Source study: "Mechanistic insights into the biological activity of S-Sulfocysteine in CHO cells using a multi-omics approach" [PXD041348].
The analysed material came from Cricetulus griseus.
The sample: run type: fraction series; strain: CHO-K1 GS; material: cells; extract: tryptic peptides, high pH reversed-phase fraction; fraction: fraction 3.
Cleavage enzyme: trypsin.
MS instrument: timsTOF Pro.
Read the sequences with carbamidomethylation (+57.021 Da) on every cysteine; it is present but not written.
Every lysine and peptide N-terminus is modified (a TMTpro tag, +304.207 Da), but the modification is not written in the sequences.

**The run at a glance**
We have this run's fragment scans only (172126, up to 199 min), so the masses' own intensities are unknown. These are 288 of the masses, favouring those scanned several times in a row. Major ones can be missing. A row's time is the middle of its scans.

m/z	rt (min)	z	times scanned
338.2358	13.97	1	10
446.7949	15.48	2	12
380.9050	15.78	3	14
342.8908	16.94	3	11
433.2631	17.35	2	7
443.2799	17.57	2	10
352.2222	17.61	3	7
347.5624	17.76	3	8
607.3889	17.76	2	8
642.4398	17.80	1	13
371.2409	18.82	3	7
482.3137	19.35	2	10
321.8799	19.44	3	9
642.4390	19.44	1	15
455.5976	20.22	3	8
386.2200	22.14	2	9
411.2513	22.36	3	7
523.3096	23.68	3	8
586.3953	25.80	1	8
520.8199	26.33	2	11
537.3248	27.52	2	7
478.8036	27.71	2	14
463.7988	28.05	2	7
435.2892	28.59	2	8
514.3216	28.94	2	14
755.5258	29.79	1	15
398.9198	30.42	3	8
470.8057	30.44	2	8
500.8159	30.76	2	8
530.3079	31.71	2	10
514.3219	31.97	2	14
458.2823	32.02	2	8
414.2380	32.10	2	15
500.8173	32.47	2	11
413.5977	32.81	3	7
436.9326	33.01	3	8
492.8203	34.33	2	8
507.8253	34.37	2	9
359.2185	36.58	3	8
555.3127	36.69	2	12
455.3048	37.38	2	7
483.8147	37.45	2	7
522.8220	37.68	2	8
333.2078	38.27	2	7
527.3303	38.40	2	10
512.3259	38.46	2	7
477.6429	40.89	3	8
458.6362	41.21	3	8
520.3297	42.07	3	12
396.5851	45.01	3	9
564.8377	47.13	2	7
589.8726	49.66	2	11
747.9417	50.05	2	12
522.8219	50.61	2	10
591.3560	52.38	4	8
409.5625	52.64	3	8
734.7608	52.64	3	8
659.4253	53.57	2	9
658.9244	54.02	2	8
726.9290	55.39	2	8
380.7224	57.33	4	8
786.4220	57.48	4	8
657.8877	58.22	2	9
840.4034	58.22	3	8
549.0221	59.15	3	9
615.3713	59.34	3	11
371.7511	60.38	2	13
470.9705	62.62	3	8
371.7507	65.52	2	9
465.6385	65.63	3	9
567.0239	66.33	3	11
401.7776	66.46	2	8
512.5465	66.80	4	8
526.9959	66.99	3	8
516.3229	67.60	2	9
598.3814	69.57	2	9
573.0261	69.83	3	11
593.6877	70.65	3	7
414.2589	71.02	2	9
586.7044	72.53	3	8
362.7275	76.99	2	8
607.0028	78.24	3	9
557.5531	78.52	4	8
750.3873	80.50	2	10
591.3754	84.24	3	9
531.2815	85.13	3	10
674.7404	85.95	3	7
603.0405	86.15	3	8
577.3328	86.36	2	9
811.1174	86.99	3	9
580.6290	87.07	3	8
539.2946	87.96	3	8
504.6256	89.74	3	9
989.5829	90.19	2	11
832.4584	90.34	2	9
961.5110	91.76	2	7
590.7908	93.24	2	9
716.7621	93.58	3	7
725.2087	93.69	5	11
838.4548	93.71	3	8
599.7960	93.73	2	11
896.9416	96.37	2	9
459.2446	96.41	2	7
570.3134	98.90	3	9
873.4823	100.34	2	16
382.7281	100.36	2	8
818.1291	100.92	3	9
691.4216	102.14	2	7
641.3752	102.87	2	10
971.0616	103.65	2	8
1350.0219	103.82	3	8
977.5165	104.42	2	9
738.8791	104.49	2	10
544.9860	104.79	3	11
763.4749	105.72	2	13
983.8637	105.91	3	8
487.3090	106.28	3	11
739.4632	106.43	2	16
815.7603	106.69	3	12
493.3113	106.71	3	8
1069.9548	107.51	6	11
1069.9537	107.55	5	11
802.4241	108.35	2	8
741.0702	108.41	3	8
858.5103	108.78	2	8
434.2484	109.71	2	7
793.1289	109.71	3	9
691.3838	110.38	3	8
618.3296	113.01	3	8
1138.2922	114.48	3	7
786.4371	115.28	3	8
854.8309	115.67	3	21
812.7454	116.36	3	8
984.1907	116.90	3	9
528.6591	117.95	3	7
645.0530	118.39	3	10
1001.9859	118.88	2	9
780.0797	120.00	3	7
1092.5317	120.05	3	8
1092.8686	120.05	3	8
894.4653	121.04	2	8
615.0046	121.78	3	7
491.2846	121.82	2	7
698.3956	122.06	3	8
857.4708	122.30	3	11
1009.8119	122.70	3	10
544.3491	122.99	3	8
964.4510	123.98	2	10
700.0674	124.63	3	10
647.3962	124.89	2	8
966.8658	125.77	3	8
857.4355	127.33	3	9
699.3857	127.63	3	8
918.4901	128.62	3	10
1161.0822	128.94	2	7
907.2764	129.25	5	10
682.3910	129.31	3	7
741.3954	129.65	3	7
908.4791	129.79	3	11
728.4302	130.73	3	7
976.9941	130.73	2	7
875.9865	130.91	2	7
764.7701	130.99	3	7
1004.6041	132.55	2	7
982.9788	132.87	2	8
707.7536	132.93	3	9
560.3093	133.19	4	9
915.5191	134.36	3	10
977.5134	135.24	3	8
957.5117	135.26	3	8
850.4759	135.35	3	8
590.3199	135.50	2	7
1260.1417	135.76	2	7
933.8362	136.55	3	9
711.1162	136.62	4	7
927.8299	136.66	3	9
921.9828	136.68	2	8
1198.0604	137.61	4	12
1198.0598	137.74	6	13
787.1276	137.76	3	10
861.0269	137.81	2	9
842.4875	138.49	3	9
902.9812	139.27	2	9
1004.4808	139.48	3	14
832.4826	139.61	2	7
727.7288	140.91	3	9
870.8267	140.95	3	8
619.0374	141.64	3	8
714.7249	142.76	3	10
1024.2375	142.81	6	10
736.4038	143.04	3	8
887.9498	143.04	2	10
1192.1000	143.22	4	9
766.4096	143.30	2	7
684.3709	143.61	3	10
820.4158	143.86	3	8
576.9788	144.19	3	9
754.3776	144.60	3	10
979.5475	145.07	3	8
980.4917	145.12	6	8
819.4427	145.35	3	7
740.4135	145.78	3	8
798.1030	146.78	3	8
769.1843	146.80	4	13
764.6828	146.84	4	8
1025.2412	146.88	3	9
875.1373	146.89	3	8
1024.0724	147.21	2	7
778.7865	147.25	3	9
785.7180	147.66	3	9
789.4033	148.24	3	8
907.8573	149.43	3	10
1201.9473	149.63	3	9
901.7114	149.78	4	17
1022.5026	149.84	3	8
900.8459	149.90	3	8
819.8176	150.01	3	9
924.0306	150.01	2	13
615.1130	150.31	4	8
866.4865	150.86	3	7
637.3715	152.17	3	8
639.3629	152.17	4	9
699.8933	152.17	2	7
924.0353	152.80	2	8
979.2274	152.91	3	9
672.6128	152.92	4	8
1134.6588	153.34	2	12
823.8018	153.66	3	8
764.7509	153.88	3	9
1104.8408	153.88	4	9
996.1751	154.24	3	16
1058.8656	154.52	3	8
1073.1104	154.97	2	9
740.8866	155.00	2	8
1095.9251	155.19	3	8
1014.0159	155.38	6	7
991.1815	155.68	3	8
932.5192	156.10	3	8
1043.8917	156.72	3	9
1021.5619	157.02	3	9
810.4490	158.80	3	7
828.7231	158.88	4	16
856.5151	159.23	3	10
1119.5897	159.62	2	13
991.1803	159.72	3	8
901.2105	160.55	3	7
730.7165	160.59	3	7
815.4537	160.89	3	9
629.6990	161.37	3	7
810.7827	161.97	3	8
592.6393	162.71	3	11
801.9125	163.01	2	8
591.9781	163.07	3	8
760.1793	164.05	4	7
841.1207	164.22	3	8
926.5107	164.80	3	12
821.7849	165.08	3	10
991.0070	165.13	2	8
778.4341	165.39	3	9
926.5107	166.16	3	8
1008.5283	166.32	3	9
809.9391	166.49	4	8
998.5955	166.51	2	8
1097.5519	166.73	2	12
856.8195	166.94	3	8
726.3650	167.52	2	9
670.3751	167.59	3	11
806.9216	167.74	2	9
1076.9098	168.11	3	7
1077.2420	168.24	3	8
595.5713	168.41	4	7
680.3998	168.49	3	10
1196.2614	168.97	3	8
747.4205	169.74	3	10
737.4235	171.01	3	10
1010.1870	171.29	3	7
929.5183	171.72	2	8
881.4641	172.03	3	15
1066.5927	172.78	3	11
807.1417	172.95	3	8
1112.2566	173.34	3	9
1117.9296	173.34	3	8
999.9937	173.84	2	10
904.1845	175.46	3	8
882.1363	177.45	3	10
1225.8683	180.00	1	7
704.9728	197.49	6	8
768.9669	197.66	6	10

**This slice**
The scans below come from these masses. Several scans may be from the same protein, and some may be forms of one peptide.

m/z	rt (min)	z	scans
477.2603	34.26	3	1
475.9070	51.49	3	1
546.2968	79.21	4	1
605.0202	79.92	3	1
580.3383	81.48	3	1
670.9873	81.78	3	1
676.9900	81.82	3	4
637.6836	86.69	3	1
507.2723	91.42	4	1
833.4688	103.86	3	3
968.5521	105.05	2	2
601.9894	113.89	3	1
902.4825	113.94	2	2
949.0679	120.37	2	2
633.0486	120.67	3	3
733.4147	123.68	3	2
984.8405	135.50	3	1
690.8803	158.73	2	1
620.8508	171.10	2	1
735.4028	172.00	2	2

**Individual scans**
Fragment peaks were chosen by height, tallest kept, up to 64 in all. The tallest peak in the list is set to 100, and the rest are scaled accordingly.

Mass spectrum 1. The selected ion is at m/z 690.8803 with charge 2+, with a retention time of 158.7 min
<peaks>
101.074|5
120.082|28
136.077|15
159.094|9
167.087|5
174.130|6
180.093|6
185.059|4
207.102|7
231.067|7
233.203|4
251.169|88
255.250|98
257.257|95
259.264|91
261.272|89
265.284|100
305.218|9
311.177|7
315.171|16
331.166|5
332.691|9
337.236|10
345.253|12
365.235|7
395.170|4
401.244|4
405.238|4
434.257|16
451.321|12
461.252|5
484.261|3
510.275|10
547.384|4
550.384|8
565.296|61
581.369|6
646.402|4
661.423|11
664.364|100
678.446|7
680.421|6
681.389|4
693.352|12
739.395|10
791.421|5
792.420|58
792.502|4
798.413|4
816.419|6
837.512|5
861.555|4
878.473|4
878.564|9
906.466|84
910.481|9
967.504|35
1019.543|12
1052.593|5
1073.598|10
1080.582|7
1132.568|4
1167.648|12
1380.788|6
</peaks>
Marked peaks:
434.257  b1+
565.296  b2+
664.364  b3+
792.420  b4+
906.466  b5+
1019.543  b6+
1132.568  b7-H2O+
878.473  a5+
Top hit: EMVQNLMVL (0.95)
From: Glucose-6-phosphate 1-dehydrogenase (G6PD, O55044)

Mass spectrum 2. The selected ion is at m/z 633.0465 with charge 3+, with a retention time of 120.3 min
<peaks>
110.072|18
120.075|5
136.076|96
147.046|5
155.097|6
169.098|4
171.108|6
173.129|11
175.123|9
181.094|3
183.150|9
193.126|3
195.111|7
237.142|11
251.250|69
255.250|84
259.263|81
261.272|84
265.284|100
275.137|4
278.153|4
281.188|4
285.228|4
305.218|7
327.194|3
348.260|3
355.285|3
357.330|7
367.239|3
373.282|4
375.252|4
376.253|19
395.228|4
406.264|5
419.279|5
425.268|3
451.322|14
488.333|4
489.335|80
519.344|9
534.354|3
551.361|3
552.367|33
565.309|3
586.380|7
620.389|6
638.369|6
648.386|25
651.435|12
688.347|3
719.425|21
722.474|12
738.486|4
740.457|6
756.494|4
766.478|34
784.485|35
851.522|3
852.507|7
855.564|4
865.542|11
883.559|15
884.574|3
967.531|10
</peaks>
Marked peaks:
451.322  y1+
552.367  y2+
651.435  y3+
722.474  y4+
851.522  y5+
376.253  b1+
489.335  b2+
586.380  b3+
784.485  b5+
883.559  b6+
534.354  y2-H2O+
766.478  b5-H2O+
865.542  b6-H2O+
348.260  a1+
756.494  a5+
855.564  a6+
395.228  int PPTV
136.076  imm. Y
Top hit: ALPPTVYEAVTK (0.99)
From: Glucose-6-phosphate 1-dehydrogenase (G6PD, O55044)

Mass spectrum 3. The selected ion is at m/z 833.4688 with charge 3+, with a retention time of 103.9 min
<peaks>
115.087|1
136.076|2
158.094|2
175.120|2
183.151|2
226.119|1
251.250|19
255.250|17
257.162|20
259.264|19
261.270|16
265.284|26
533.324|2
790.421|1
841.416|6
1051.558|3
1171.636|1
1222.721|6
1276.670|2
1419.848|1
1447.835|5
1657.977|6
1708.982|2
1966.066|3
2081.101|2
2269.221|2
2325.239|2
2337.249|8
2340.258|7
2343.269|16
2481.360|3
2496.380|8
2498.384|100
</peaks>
Marked peaks:
175.120  y1+
841.416  y7+
1051.558  y9+
1276.670  y11+
1708.982  y12+
1966.066  y14+
2081.101  y15+
533.324  b2+
790.421  b4+
1222.721  b5+
1447.835  b7+
1657.977  b9+
158.094  y1-NH3+
1419.848  a7+
2498.384  precursor+
136.076  imm. Y
Top hit: IDQEKPQPIPYVYGSR (0.90)
From: Glucose-6-phosphate 1-dehydrogenase (G6PD, O55044)

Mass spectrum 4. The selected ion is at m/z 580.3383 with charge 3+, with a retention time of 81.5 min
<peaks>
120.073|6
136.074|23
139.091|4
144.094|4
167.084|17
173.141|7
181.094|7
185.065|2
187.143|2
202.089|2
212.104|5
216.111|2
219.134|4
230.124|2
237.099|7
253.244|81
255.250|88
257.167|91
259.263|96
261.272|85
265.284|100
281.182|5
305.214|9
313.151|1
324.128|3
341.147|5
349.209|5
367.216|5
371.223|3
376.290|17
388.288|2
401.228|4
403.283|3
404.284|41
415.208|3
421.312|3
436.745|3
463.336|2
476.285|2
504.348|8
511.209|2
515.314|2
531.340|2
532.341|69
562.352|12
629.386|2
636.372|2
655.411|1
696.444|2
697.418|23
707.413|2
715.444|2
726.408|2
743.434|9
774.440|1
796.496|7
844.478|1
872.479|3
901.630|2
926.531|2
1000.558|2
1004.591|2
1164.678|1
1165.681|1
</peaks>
Marked peaks:
697.418  y3+
349.209  y3++
796.496  y4+
404.284  b1+
532.341  b2+
629.386  b3+
743.434  b4+
872.479  b5+
515.314  b2-NH3+
726.408  b4-NH3+
376.290  a1+
504.348  a2+
715.444  a4+
844.478  a5+
341.147  int PNE
136.074  imm. Y
305.214  tag ion
Top hit: VQPNEAVYT[-18.0106]K (0.90)
From: Glucose-6-phosphate 1-dehydrogenase (G6PD, O55044)

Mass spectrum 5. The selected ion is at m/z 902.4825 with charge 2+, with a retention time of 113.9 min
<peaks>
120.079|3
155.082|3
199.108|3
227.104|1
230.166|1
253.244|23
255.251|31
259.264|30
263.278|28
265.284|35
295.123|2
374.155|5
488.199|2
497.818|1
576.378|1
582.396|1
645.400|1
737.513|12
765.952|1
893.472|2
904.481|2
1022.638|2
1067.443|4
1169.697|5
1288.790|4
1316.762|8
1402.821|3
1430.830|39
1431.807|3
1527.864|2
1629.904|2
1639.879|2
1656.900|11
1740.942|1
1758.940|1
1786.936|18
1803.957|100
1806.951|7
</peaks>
Marked peaks:
374.155  y3+
488.199  y4+
1067.443  y9+
737.513  b1+
1022.638  b4+
1169.697  b5+
1316.762  b6+
1430.830  b7+
1527.864  b8+
1656.900  b9+
1639.879  b9-NH3+
1402.821  a7+
893.472  precursor-H2O++
1803.957  precursor+
120.079  imm. F
Top hit: KPGMFFNPEE (0.99)
From: Glucose-6-phosphate 1-dehydrogenase (G6PD, O55044)

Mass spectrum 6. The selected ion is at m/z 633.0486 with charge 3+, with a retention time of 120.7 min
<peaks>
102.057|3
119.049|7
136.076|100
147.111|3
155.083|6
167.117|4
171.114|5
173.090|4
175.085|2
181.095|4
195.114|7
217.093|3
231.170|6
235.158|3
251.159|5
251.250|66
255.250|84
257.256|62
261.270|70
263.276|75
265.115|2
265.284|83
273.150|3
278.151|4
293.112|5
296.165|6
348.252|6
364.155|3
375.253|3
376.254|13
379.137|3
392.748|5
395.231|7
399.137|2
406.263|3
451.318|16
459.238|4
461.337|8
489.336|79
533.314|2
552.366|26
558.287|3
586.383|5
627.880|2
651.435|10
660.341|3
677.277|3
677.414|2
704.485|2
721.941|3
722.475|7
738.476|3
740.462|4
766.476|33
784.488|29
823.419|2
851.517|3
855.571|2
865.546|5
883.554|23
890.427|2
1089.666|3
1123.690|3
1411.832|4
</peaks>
Same precursor as scan 2 and at about the same time. Recurring here: scan 2's b3+, b5+, b6+, y1+, y2+, y3+, y4+ and y5+.
Marked peaks:
451.318  y1+
552.366  y2+
651.435  y3+
722.475  y4+
851.517  y5+
376.254  b1+
489.336  b2+
586.383  b3+
784.488  b5+
883.554  b6+
766.476  b5-H2O+
865.546  b6-H2O+
348.252  a1+
461.337  a2+
395.231  int PPTV
136.076  imm. Y
Top hit: ALPPTVYEAVTK (0.99)
From: Glucose-6-phosphate 1-dehydrogenase (G6PD, O55044)

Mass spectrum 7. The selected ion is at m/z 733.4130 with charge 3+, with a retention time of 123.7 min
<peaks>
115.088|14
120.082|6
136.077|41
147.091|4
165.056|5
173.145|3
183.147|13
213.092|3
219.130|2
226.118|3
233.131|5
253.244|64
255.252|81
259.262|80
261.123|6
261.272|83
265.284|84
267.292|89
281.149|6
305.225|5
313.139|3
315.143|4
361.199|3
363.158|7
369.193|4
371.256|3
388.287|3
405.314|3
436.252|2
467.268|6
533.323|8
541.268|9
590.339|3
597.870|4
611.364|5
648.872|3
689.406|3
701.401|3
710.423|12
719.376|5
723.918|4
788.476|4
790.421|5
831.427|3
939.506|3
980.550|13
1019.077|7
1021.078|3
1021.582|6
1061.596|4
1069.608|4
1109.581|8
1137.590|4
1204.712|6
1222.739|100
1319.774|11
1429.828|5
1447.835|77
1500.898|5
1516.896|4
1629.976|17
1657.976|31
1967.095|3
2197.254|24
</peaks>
Compared with scan 3, this peptide measures about 300.17 Da lighter. The peaks in common include that scan's b2+, b4+, b5+, b7+ and b9+.
Marked peaks:
281.149  y2+
541.268  y4+
533.323  b2+
790.421  b4+
1222.739  b5+
1319.774  b6+
1447.835  b7+
1657.976  b9+
1204.712  b5-H2O+
1429.828  b7-H2O+
1629.976  a9+
436.252  int PQPI
136.077  imm. Y
Top hit: IDQEKPQPIPYVY (0.99)
From: Glucose-6-phosphate 1-dehydrogenase (G6PD, O55044)

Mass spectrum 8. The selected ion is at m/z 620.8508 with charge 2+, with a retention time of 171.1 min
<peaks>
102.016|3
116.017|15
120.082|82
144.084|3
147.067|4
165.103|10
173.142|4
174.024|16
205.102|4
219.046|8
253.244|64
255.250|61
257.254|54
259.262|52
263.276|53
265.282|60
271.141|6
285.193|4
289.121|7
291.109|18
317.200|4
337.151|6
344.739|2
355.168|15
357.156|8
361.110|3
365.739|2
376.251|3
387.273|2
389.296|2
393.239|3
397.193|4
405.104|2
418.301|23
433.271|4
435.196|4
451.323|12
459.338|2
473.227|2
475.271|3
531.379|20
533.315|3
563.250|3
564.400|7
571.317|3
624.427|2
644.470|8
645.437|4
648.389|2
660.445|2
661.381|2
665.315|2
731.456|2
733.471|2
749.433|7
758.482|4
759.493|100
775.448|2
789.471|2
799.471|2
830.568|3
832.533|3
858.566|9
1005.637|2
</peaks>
Marked peaks:
418.301  b1+
644.470  b3+
759.493  b4+
858.566  b5+
1005.637  b6+
830.568  a5+
120.082  imm. F
Top hit: LILDVFCG (0.98)
From: Glucose-6-phosphate 1-dehydrogenase (G6PD, O55044)

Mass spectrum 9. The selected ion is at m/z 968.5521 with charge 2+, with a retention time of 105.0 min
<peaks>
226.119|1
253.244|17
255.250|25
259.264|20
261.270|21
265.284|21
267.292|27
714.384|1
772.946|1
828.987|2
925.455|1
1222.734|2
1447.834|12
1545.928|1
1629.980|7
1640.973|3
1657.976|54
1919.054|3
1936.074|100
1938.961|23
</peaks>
Relative to scan 7, this peptide measures about 262.13 Da lighter. Recurring here: that scan's b5+, b7+ and b9+.
Marked peaks:
714.384  y6+
1222.734  b5+
1447.834  b7+
772.946  b8++
1657.976  b9+
1640.973  b9-NH3+
1629.980  a9+
Top hit: IDQEKPQPIPY (0.75); alternatively something else (0.25)
From: Glucose-6-phosphate 1-dehydrogenase (G6PD, O55044), if the peptide is right

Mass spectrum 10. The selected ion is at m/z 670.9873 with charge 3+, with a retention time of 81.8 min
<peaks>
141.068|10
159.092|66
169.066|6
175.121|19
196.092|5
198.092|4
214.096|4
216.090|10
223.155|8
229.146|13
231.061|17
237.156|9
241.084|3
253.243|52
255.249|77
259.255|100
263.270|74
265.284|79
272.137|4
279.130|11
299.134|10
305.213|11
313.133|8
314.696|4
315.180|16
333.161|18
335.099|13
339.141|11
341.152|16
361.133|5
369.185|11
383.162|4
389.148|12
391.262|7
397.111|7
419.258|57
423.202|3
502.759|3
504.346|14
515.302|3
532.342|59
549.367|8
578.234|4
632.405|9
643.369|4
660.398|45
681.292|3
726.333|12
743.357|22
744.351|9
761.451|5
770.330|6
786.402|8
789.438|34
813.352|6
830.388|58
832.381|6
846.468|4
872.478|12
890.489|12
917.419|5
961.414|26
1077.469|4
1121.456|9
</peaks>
Marked peaks:
175.121  y1+
743.357  y6+
830.388  y7+
961.414  y8+
1121.456  y9+
419.258  b1+
532.342  b2+
660.398  b3+
789.438  b4+
890.489  b5+
272.137  y2-NH3+
726.333  y6-NH3+
813.352  y7-NH3+
643.369  b3-NH3+
872.478  b5-H2O+
391.262  a1+
504.346  a2+
632.405  a3+
761.451  a4+
299.134  int SQT[-18.0106]
159.092  imm. W
305.213  tag ion
Top hit: NIQETCMSQT[-18.0106]GWNR (0.80); alternatively something else (0.20)
From: Glucose-6-phosphate 1-dehydrogenase (G6PD, O55044), if the peptide is right

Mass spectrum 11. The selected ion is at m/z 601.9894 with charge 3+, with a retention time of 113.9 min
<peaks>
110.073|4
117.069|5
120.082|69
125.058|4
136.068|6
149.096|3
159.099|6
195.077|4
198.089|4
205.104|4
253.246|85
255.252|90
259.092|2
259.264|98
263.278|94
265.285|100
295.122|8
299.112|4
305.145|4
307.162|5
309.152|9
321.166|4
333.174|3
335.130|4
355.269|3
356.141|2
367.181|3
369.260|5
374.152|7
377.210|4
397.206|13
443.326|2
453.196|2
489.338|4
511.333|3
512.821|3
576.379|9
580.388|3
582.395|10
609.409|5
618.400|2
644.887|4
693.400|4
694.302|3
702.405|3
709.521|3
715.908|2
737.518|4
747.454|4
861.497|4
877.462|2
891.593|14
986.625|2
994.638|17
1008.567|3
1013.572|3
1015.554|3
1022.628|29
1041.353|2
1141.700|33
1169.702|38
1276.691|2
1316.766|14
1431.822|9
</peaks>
The same neutral mass as scan 5, at another charge and at about the same time. Shared peaks include scan 5's b1+, b4+, b5+, b6+ and y3+.
Marked peaks:
374.152  y3+
737.518  b1+
369.260  b1++
891.593  b3+
1022.628  b4+
1169.702  b5+
1316.766  b6+
715.908  b7++
259.092  y2-H2O+
356.141  y3-H2O+
709.521  a1+
994.638  a4+
1141.700  a5+
694.302  int PGMFFN
120.082  imm. F
Top hit: KPGMFFNPEE (0.98)
From: Glucose-6-phosphate 1-dehydrogenase (G6PD, O55044)

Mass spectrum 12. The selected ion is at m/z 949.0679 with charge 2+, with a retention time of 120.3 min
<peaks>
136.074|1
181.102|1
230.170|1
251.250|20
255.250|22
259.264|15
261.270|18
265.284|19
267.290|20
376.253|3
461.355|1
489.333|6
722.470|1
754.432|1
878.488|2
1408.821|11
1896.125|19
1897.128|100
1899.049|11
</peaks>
The same neutral mass as scan 6, in a different charge state and at about the same time. Recurring here: scan 6's b1+, b2+ and y4+.
Marked peaks:
722.470  y4+
1408.821  y10+
376.253  b1+
489.333  b2+
1897.128  precursor+
136.074  imm. Y
Top hit: ALPPTVYEAVTK (0.75); alternatively something else (0.25)
From: Glucose-6-phosphate 1-dehydrogenase (G6PD, O55044), if the peptide is right

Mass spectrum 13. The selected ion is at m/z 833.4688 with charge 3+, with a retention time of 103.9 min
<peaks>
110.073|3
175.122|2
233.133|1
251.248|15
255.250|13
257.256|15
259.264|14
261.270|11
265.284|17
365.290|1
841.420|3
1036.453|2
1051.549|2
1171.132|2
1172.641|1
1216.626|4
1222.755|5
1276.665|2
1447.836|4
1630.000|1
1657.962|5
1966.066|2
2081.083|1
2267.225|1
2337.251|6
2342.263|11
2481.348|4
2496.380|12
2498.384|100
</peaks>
The same precursor as scan 3 and at about the same time. The peaks in common include scan 3's b7+, b9+, y1+, y7+, y9+, y11+, y14+ and y15+.
Marked peaks:
175.122  y1+
841.420  y7+
1051.549  y9+
1276.665  y11+
1966.066  y14+
2081.083  y15+
1447.836  b7+
1657.962  b9+
2498.384  precursor+
Top hit: IDQEKPQPIPYVYGSR (0.90)
From: Glucose-6-phosphate 1-dehydrogenase (G6PD, O55044)

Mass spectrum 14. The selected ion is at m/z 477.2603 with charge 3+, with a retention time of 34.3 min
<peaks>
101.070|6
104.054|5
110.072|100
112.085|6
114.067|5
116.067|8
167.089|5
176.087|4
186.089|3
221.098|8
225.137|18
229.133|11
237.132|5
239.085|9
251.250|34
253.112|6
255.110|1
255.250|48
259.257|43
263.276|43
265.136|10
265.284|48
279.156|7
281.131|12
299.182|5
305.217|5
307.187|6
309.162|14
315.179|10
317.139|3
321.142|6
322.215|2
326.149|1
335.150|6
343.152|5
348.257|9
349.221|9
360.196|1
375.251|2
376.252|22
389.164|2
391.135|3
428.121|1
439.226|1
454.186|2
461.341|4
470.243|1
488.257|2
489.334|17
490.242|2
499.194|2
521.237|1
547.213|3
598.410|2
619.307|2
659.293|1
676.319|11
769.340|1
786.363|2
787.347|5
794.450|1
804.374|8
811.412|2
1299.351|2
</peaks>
Marked peaks:
360.196  y3+
488.257  y4+
619.307  y5+
676.319  y6+
804.374  y7+
376.252  b1+
489.334  b2+
470.243  y4-H2O+
659.293  y6-NH3+
787.347  y7-NH3+
794.450  b5-NH3+
348.257  a1+
461.341  a2+
454.186  int HQGM
101.070  imm. Q
104.054  imm. M
110.072  imm. H
Top hit: ALHQGMQANR (0.95)
From: Glucose-6-phosphate 1-dehydrogenase (G6PD, O55044)

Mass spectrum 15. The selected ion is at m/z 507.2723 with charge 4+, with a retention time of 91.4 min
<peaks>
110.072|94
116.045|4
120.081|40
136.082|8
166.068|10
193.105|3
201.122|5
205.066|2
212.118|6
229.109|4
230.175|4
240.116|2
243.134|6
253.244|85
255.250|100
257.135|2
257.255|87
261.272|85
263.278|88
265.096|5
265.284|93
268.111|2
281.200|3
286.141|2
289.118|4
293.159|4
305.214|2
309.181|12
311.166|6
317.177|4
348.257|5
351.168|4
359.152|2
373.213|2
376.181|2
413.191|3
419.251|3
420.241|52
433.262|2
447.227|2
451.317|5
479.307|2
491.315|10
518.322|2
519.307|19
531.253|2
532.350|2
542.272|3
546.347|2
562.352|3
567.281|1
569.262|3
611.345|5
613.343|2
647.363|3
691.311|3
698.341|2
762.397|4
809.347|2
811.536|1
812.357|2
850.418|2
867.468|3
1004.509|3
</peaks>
Marked peaks:
451.317  y1+
611.345  y2+
867.468  y4+
1004.509  y5+
420.241  b1+
519.307  b2+
647.363  b4+
762.397  b5+
491.315  a2+
562.352  a3+
413.191  int FHQ
110.072  imm. H
120.081  imm. F
305.214  tag ion
Top hit: DVAGDIFHQQCK (0.99)
From: Glucose-6-phosphate 1-dehydrogenase (G6PD, O55044)

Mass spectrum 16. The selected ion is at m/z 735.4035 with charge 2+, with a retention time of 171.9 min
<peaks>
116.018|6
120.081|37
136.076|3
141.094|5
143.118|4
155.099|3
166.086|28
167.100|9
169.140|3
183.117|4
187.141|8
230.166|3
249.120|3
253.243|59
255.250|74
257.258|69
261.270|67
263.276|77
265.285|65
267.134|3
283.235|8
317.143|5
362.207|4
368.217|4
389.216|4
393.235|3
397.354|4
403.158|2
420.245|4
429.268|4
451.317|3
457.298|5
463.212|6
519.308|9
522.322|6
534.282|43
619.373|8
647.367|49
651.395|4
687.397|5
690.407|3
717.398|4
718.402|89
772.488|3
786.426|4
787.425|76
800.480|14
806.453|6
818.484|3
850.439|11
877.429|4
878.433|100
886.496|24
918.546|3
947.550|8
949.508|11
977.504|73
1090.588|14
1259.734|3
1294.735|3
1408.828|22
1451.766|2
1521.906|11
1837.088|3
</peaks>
Marked peaks:
166.086  y1+
267.134  y2+
420.245  b1+
534.282  b2+
647.367  b3+
718.402  b4+
878.433  b5+
977.504  b6+
1090.588  b7+
249.120  y2-H2O+
362.207  y3-H2O+
619.373  a3+
690.407  a4+
850.439  a5+
949.508  a6+
120.081  imm. F
Top hit: DNIACVILTF (0.99)
From: Glucose-6-phosphate 1-dehydrogenase (G6PD, O55044)

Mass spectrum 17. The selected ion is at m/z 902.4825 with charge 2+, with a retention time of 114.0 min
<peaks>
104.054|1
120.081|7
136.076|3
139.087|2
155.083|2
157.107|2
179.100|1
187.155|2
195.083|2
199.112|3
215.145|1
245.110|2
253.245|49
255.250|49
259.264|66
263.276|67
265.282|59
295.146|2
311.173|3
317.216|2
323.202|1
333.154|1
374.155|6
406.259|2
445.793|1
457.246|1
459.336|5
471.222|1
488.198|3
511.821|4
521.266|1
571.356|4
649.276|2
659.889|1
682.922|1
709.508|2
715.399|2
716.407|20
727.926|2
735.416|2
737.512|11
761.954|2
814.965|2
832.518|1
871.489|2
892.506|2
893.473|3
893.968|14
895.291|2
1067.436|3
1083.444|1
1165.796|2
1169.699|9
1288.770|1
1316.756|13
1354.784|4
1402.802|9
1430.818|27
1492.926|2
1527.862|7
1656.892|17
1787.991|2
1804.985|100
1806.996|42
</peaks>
Same precursor as scan 5 and at about the same time. The peaks in common include that scan's b5+, b6+, b7+, b8+, b9+, y3+, y4+ and y9+.
Marked peaks:
374.155  y3+
488.198  y4+
1067.436  y9+
737.512  b1+
1169.699  b5+
1316.756  b6+
1430.818  b7+
1527.862  b8+
1656.892  b9+
709.508  a1+
1288.770  a6+
893.473  precursor-H2O++
893.968  precursor-NH3++
104.054  imm. M
120.081  imm. F
Top hit: KPGMFFNPEE (0.99)
From: Glucose-6-phosphate 1-dehydrogenase (G6PD, O55044)

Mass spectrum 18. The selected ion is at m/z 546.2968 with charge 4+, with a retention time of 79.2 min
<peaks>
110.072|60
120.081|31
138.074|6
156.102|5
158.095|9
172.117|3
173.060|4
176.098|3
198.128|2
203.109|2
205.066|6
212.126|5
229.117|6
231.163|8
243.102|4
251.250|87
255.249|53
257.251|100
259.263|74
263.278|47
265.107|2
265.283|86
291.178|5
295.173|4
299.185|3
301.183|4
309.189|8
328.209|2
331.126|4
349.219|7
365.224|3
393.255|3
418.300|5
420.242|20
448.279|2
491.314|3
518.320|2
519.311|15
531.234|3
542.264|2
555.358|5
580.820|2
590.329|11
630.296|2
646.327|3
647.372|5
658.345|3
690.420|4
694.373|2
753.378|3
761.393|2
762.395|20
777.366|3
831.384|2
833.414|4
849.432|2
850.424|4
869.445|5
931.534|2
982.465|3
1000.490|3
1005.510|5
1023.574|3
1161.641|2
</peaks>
Compared with scan 15, this peptide measures about 156.10 Da heavier. Shared peaks include that scan's b1+, b2+, b4+ and b5+. Moved by the same mass: scan 15's y4+ to 1023.574 (y5+ here).
Marked peaks:
1023.574  y5+
580.820  y6++
420.242  b1+
519.311  b2+
647.372  b4+
762.395  b5+
158.095  y1-NH3+
491.314  a2+
110.072  imm. H
120.081  imm. F
Top hit: DVAGDIFHQQCKR (0.99)
From: Glucose-6-phosphate 1-dehydrogenase (G6PD, O55044)

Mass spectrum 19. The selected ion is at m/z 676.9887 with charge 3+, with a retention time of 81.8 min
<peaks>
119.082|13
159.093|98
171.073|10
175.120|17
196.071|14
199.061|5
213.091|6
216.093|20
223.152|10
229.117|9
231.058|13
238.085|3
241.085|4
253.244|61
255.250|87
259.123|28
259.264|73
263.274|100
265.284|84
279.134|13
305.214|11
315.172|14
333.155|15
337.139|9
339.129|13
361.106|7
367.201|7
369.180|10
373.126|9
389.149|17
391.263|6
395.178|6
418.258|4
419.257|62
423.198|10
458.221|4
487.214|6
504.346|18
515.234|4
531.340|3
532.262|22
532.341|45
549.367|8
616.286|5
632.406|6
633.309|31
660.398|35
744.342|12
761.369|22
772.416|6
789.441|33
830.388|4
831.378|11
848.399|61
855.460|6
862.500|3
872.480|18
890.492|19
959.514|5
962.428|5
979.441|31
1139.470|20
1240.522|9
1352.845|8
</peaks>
Marked peaks:
175.120  y1+
532.262  y4+
633.309  y5+
761.369  y6+
848.399  y7+
979.441  y8+
1139.470  y9+
1240.522  y10+
419.257  b1+
532.341  b2+
660.398  b3+
789.441  b4+
890.492  b5+
515.234  y4-NH3+
616.286  y5-NH3+
744.342  y6-NH3+
830.388  y7-H2O+
831.378  y7-NH3+
772.416  b4-NH3+
872.480  b5-H2O+
391.263  a1+
504.346  a2+
632.406  a3+
862.500  a5+
159.093  imm. W
305.214  tag ion
Top hit: NIQETCMSQTGWNR (0.99)
From: Glucose-6-phosphate 1-dehydrogenase (G6PD, O55044)

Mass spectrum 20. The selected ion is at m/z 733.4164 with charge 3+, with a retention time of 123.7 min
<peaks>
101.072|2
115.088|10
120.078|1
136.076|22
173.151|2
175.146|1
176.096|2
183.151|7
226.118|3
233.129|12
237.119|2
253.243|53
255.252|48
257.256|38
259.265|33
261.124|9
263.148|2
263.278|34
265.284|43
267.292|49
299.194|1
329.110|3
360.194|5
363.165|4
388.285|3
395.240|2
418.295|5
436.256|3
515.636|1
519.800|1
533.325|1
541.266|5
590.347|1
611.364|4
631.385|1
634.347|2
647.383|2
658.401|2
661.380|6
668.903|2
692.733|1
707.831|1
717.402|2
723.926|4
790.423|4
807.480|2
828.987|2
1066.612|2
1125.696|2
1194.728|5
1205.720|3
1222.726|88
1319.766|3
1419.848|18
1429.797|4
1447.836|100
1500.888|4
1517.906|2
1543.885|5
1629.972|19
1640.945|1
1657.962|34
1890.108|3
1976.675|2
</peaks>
Same precursor as scan 7 and at about the same time. The peaks in common include scan 7's b2+, b4+, b5+, b6+, b7+, b9+ and y4+.
Marked peaks:
541.266  y4+
418.295  b1+
533.325  b2+
661.380  b3+
790.423  b4+
1222.726  b5+
1319.766  b6+
1447.836  b7+
1657.962  b9+
1205.720  b5-NH3+
1640.945  b9-NH3+
1194.728  a5+
1419.848  a7+
1629.972  a9+
436.256  int PQPI
101.072  imm. Q
136.076  imm. Y
Top hit: IDQEKPQPIPYVY (0.99)
From: Glucose-6-phosphate 1-dehydrogenase (G6PD, O55044)

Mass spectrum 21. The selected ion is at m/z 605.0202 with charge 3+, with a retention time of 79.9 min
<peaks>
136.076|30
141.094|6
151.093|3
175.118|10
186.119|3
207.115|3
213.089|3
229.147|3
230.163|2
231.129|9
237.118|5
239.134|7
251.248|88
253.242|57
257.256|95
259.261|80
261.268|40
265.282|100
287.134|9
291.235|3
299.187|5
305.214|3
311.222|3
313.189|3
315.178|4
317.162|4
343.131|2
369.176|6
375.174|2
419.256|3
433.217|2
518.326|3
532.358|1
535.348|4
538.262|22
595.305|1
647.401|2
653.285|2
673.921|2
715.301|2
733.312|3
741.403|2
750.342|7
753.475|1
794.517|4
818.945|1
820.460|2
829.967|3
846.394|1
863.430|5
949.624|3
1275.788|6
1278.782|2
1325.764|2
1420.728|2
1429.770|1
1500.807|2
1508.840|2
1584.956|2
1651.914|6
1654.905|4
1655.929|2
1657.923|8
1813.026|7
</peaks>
Marked peaks:
175.118  y1+
538.262  y4+
653.285  y5+
750.342  y6+
863.430  y7+
419.256  b1+
518.326  b2+
532.358  b4++
1275.788  b6+
673.921  b7++
287.134  y2-NH3+
733.312  y6-NH3+
846.394  y7-NH3+
136.076  imm. Y
305.214  tag ion
Top hit: NVKLPDAYER (0.90)
From: Glucose-6-phosphate 1-dehydrogenase (G6PD, O55044)

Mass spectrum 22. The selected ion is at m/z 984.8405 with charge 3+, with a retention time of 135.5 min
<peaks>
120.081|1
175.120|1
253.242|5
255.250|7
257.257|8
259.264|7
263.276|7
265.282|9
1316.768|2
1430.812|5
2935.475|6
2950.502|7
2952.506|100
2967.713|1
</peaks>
Marked peaks:
175.120  y1+
1316.768  b6+
1430.812  b7+
2952.506  precursor+
120.081  imm. F
Top hit: KPGMFFNPEESELDLTYGNR (0.60); alternatively something else (0.40)
From: Glucose-6-phosphate 1-dehydrogenase (G6PD, O55044), if the peptide is right

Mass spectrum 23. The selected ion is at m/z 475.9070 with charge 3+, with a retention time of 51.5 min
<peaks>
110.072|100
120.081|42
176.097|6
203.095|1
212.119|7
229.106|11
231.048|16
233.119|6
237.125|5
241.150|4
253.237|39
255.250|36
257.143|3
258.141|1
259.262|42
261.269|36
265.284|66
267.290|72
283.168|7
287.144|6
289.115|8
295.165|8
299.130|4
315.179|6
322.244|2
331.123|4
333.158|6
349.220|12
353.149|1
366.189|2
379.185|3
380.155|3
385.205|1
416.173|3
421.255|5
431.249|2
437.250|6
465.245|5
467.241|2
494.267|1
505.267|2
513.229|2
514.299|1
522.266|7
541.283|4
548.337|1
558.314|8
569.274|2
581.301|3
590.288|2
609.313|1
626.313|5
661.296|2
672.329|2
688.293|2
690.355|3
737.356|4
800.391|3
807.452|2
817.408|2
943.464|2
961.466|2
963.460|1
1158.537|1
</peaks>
Marked peaks:
421.255  y3+
558.314  y4+
817.408  y6+
961.466  y8+
465.245  b1+
522.266  b2+
737.356  b4+
541.283  y4-NH3+
672.329  y5-NH3+
800.391  y6-NH3+
943.464  y8-H2O+
437.250  a1+
494.267  a2+
581.301  a3+
416.173  int MHF
110.072  imm. H
120.081  imm. F
Top hit: CGSQMHFVR (0.70); alternatively something else (0.30)
From: Glucose-6-phosphate 1-dehydrogenase (G6PD, O55044), if the peptide is right

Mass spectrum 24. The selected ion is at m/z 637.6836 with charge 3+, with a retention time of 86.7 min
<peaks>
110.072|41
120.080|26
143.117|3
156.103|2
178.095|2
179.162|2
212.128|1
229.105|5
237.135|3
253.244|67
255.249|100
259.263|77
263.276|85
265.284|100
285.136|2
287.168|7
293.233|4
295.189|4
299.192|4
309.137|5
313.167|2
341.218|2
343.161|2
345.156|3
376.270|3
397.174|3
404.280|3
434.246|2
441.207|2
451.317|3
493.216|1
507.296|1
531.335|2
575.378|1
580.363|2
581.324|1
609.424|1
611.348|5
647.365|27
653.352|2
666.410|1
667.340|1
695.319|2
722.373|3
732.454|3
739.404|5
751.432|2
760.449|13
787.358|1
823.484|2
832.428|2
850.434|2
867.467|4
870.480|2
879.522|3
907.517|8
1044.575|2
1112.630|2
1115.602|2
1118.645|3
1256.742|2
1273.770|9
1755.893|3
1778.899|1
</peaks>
Compared with scan 15, the neutral mass is about 115.03 Da lighter. Recurring here: that scan's y1+, y2+ and y4+. Moved by the same mass: scan 15's b2+ to 404.280 (b1+ here), b5+ to 647.365 (b4+ here).
Marked peaks:
451.317  y1+
611.348  y2+
739.404  y3+
867.467  y4+
404.280  b1+
647.365  b4+
760.449  b5+
907.517  b6+
1044.575  b7+
722.373  y3-NH3+
850.434  y4-NH3+
732.454  a5+
879.522  a6+
110.072  imm. H
120.080  imm. F
Top hit: VAGDIFHQQCK (0.99)
From: Glucose-6-phosphate 1-dehydrogenase (G6PD, O55044)

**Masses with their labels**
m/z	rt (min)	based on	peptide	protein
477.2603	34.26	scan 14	ALHQGMQANR	G6PD
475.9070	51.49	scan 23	CGSQMHFVR (uncertain)	G6PD, if the peptide is right
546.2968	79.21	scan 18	DVAGDIFHQQCKR	G6PD
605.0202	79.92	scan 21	NVKLPDAYER	G6PD
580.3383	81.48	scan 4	VQPNEAVYT[-18.0106]K	G6PD
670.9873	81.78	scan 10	NIQETCMSQT[-18.0106]GWNR (uncertain)	G6PD, if the peptide is right
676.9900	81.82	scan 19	NIQETCMSQTGWNR	G6PD
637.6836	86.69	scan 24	VAGDIFHQQCK	G6PD
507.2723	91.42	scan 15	DVAGDIFHQQCK	G6PD
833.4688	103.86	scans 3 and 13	IDQEKPQPIPYVYGSR	G6PD
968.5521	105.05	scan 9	IDQEKPQPIPY (uncertain)	G6PD, if the peptide is right
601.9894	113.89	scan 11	KPGMFFNPEE	G6PD
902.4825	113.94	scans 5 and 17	KPGMFFNPEE	G6PD
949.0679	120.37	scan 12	ALPPTVYEAVTK (uncertain)	G6PD, if the peptide is right
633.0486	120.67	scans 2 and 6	ALPPTVYEAVTK	G6PD
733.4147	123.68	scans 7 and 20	IDQEKPQPIPYVY	G6PD
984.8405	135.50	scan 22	KPGMFFNPEESELDLTYGNR (uncertain)	G6PD, if the peptide is right
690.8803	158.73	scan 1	EMVQNLMVL	G6PD
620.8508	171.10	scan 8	LILDVFCG	G6PD
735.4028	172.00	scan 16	DNIACVILTF	G6PD

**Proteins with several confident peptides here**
- Scans 1, 2, 3, 4, 5, 6, 7, 8, 11, 13, 14, 15, 16, 17, 18, 19, 20, 21 and 24: 14 peptides of Glucose-6-phosphate 1-dehydrogenase (G6PD, O55044). These scans cover residues 127-136, 141-166, 206-214, 228-237, 375-387, 394-403, 408-417, 430-447 and 472-487 of its 515 residues. Scans 9, 10, 12, 22 and 23 may belong here too.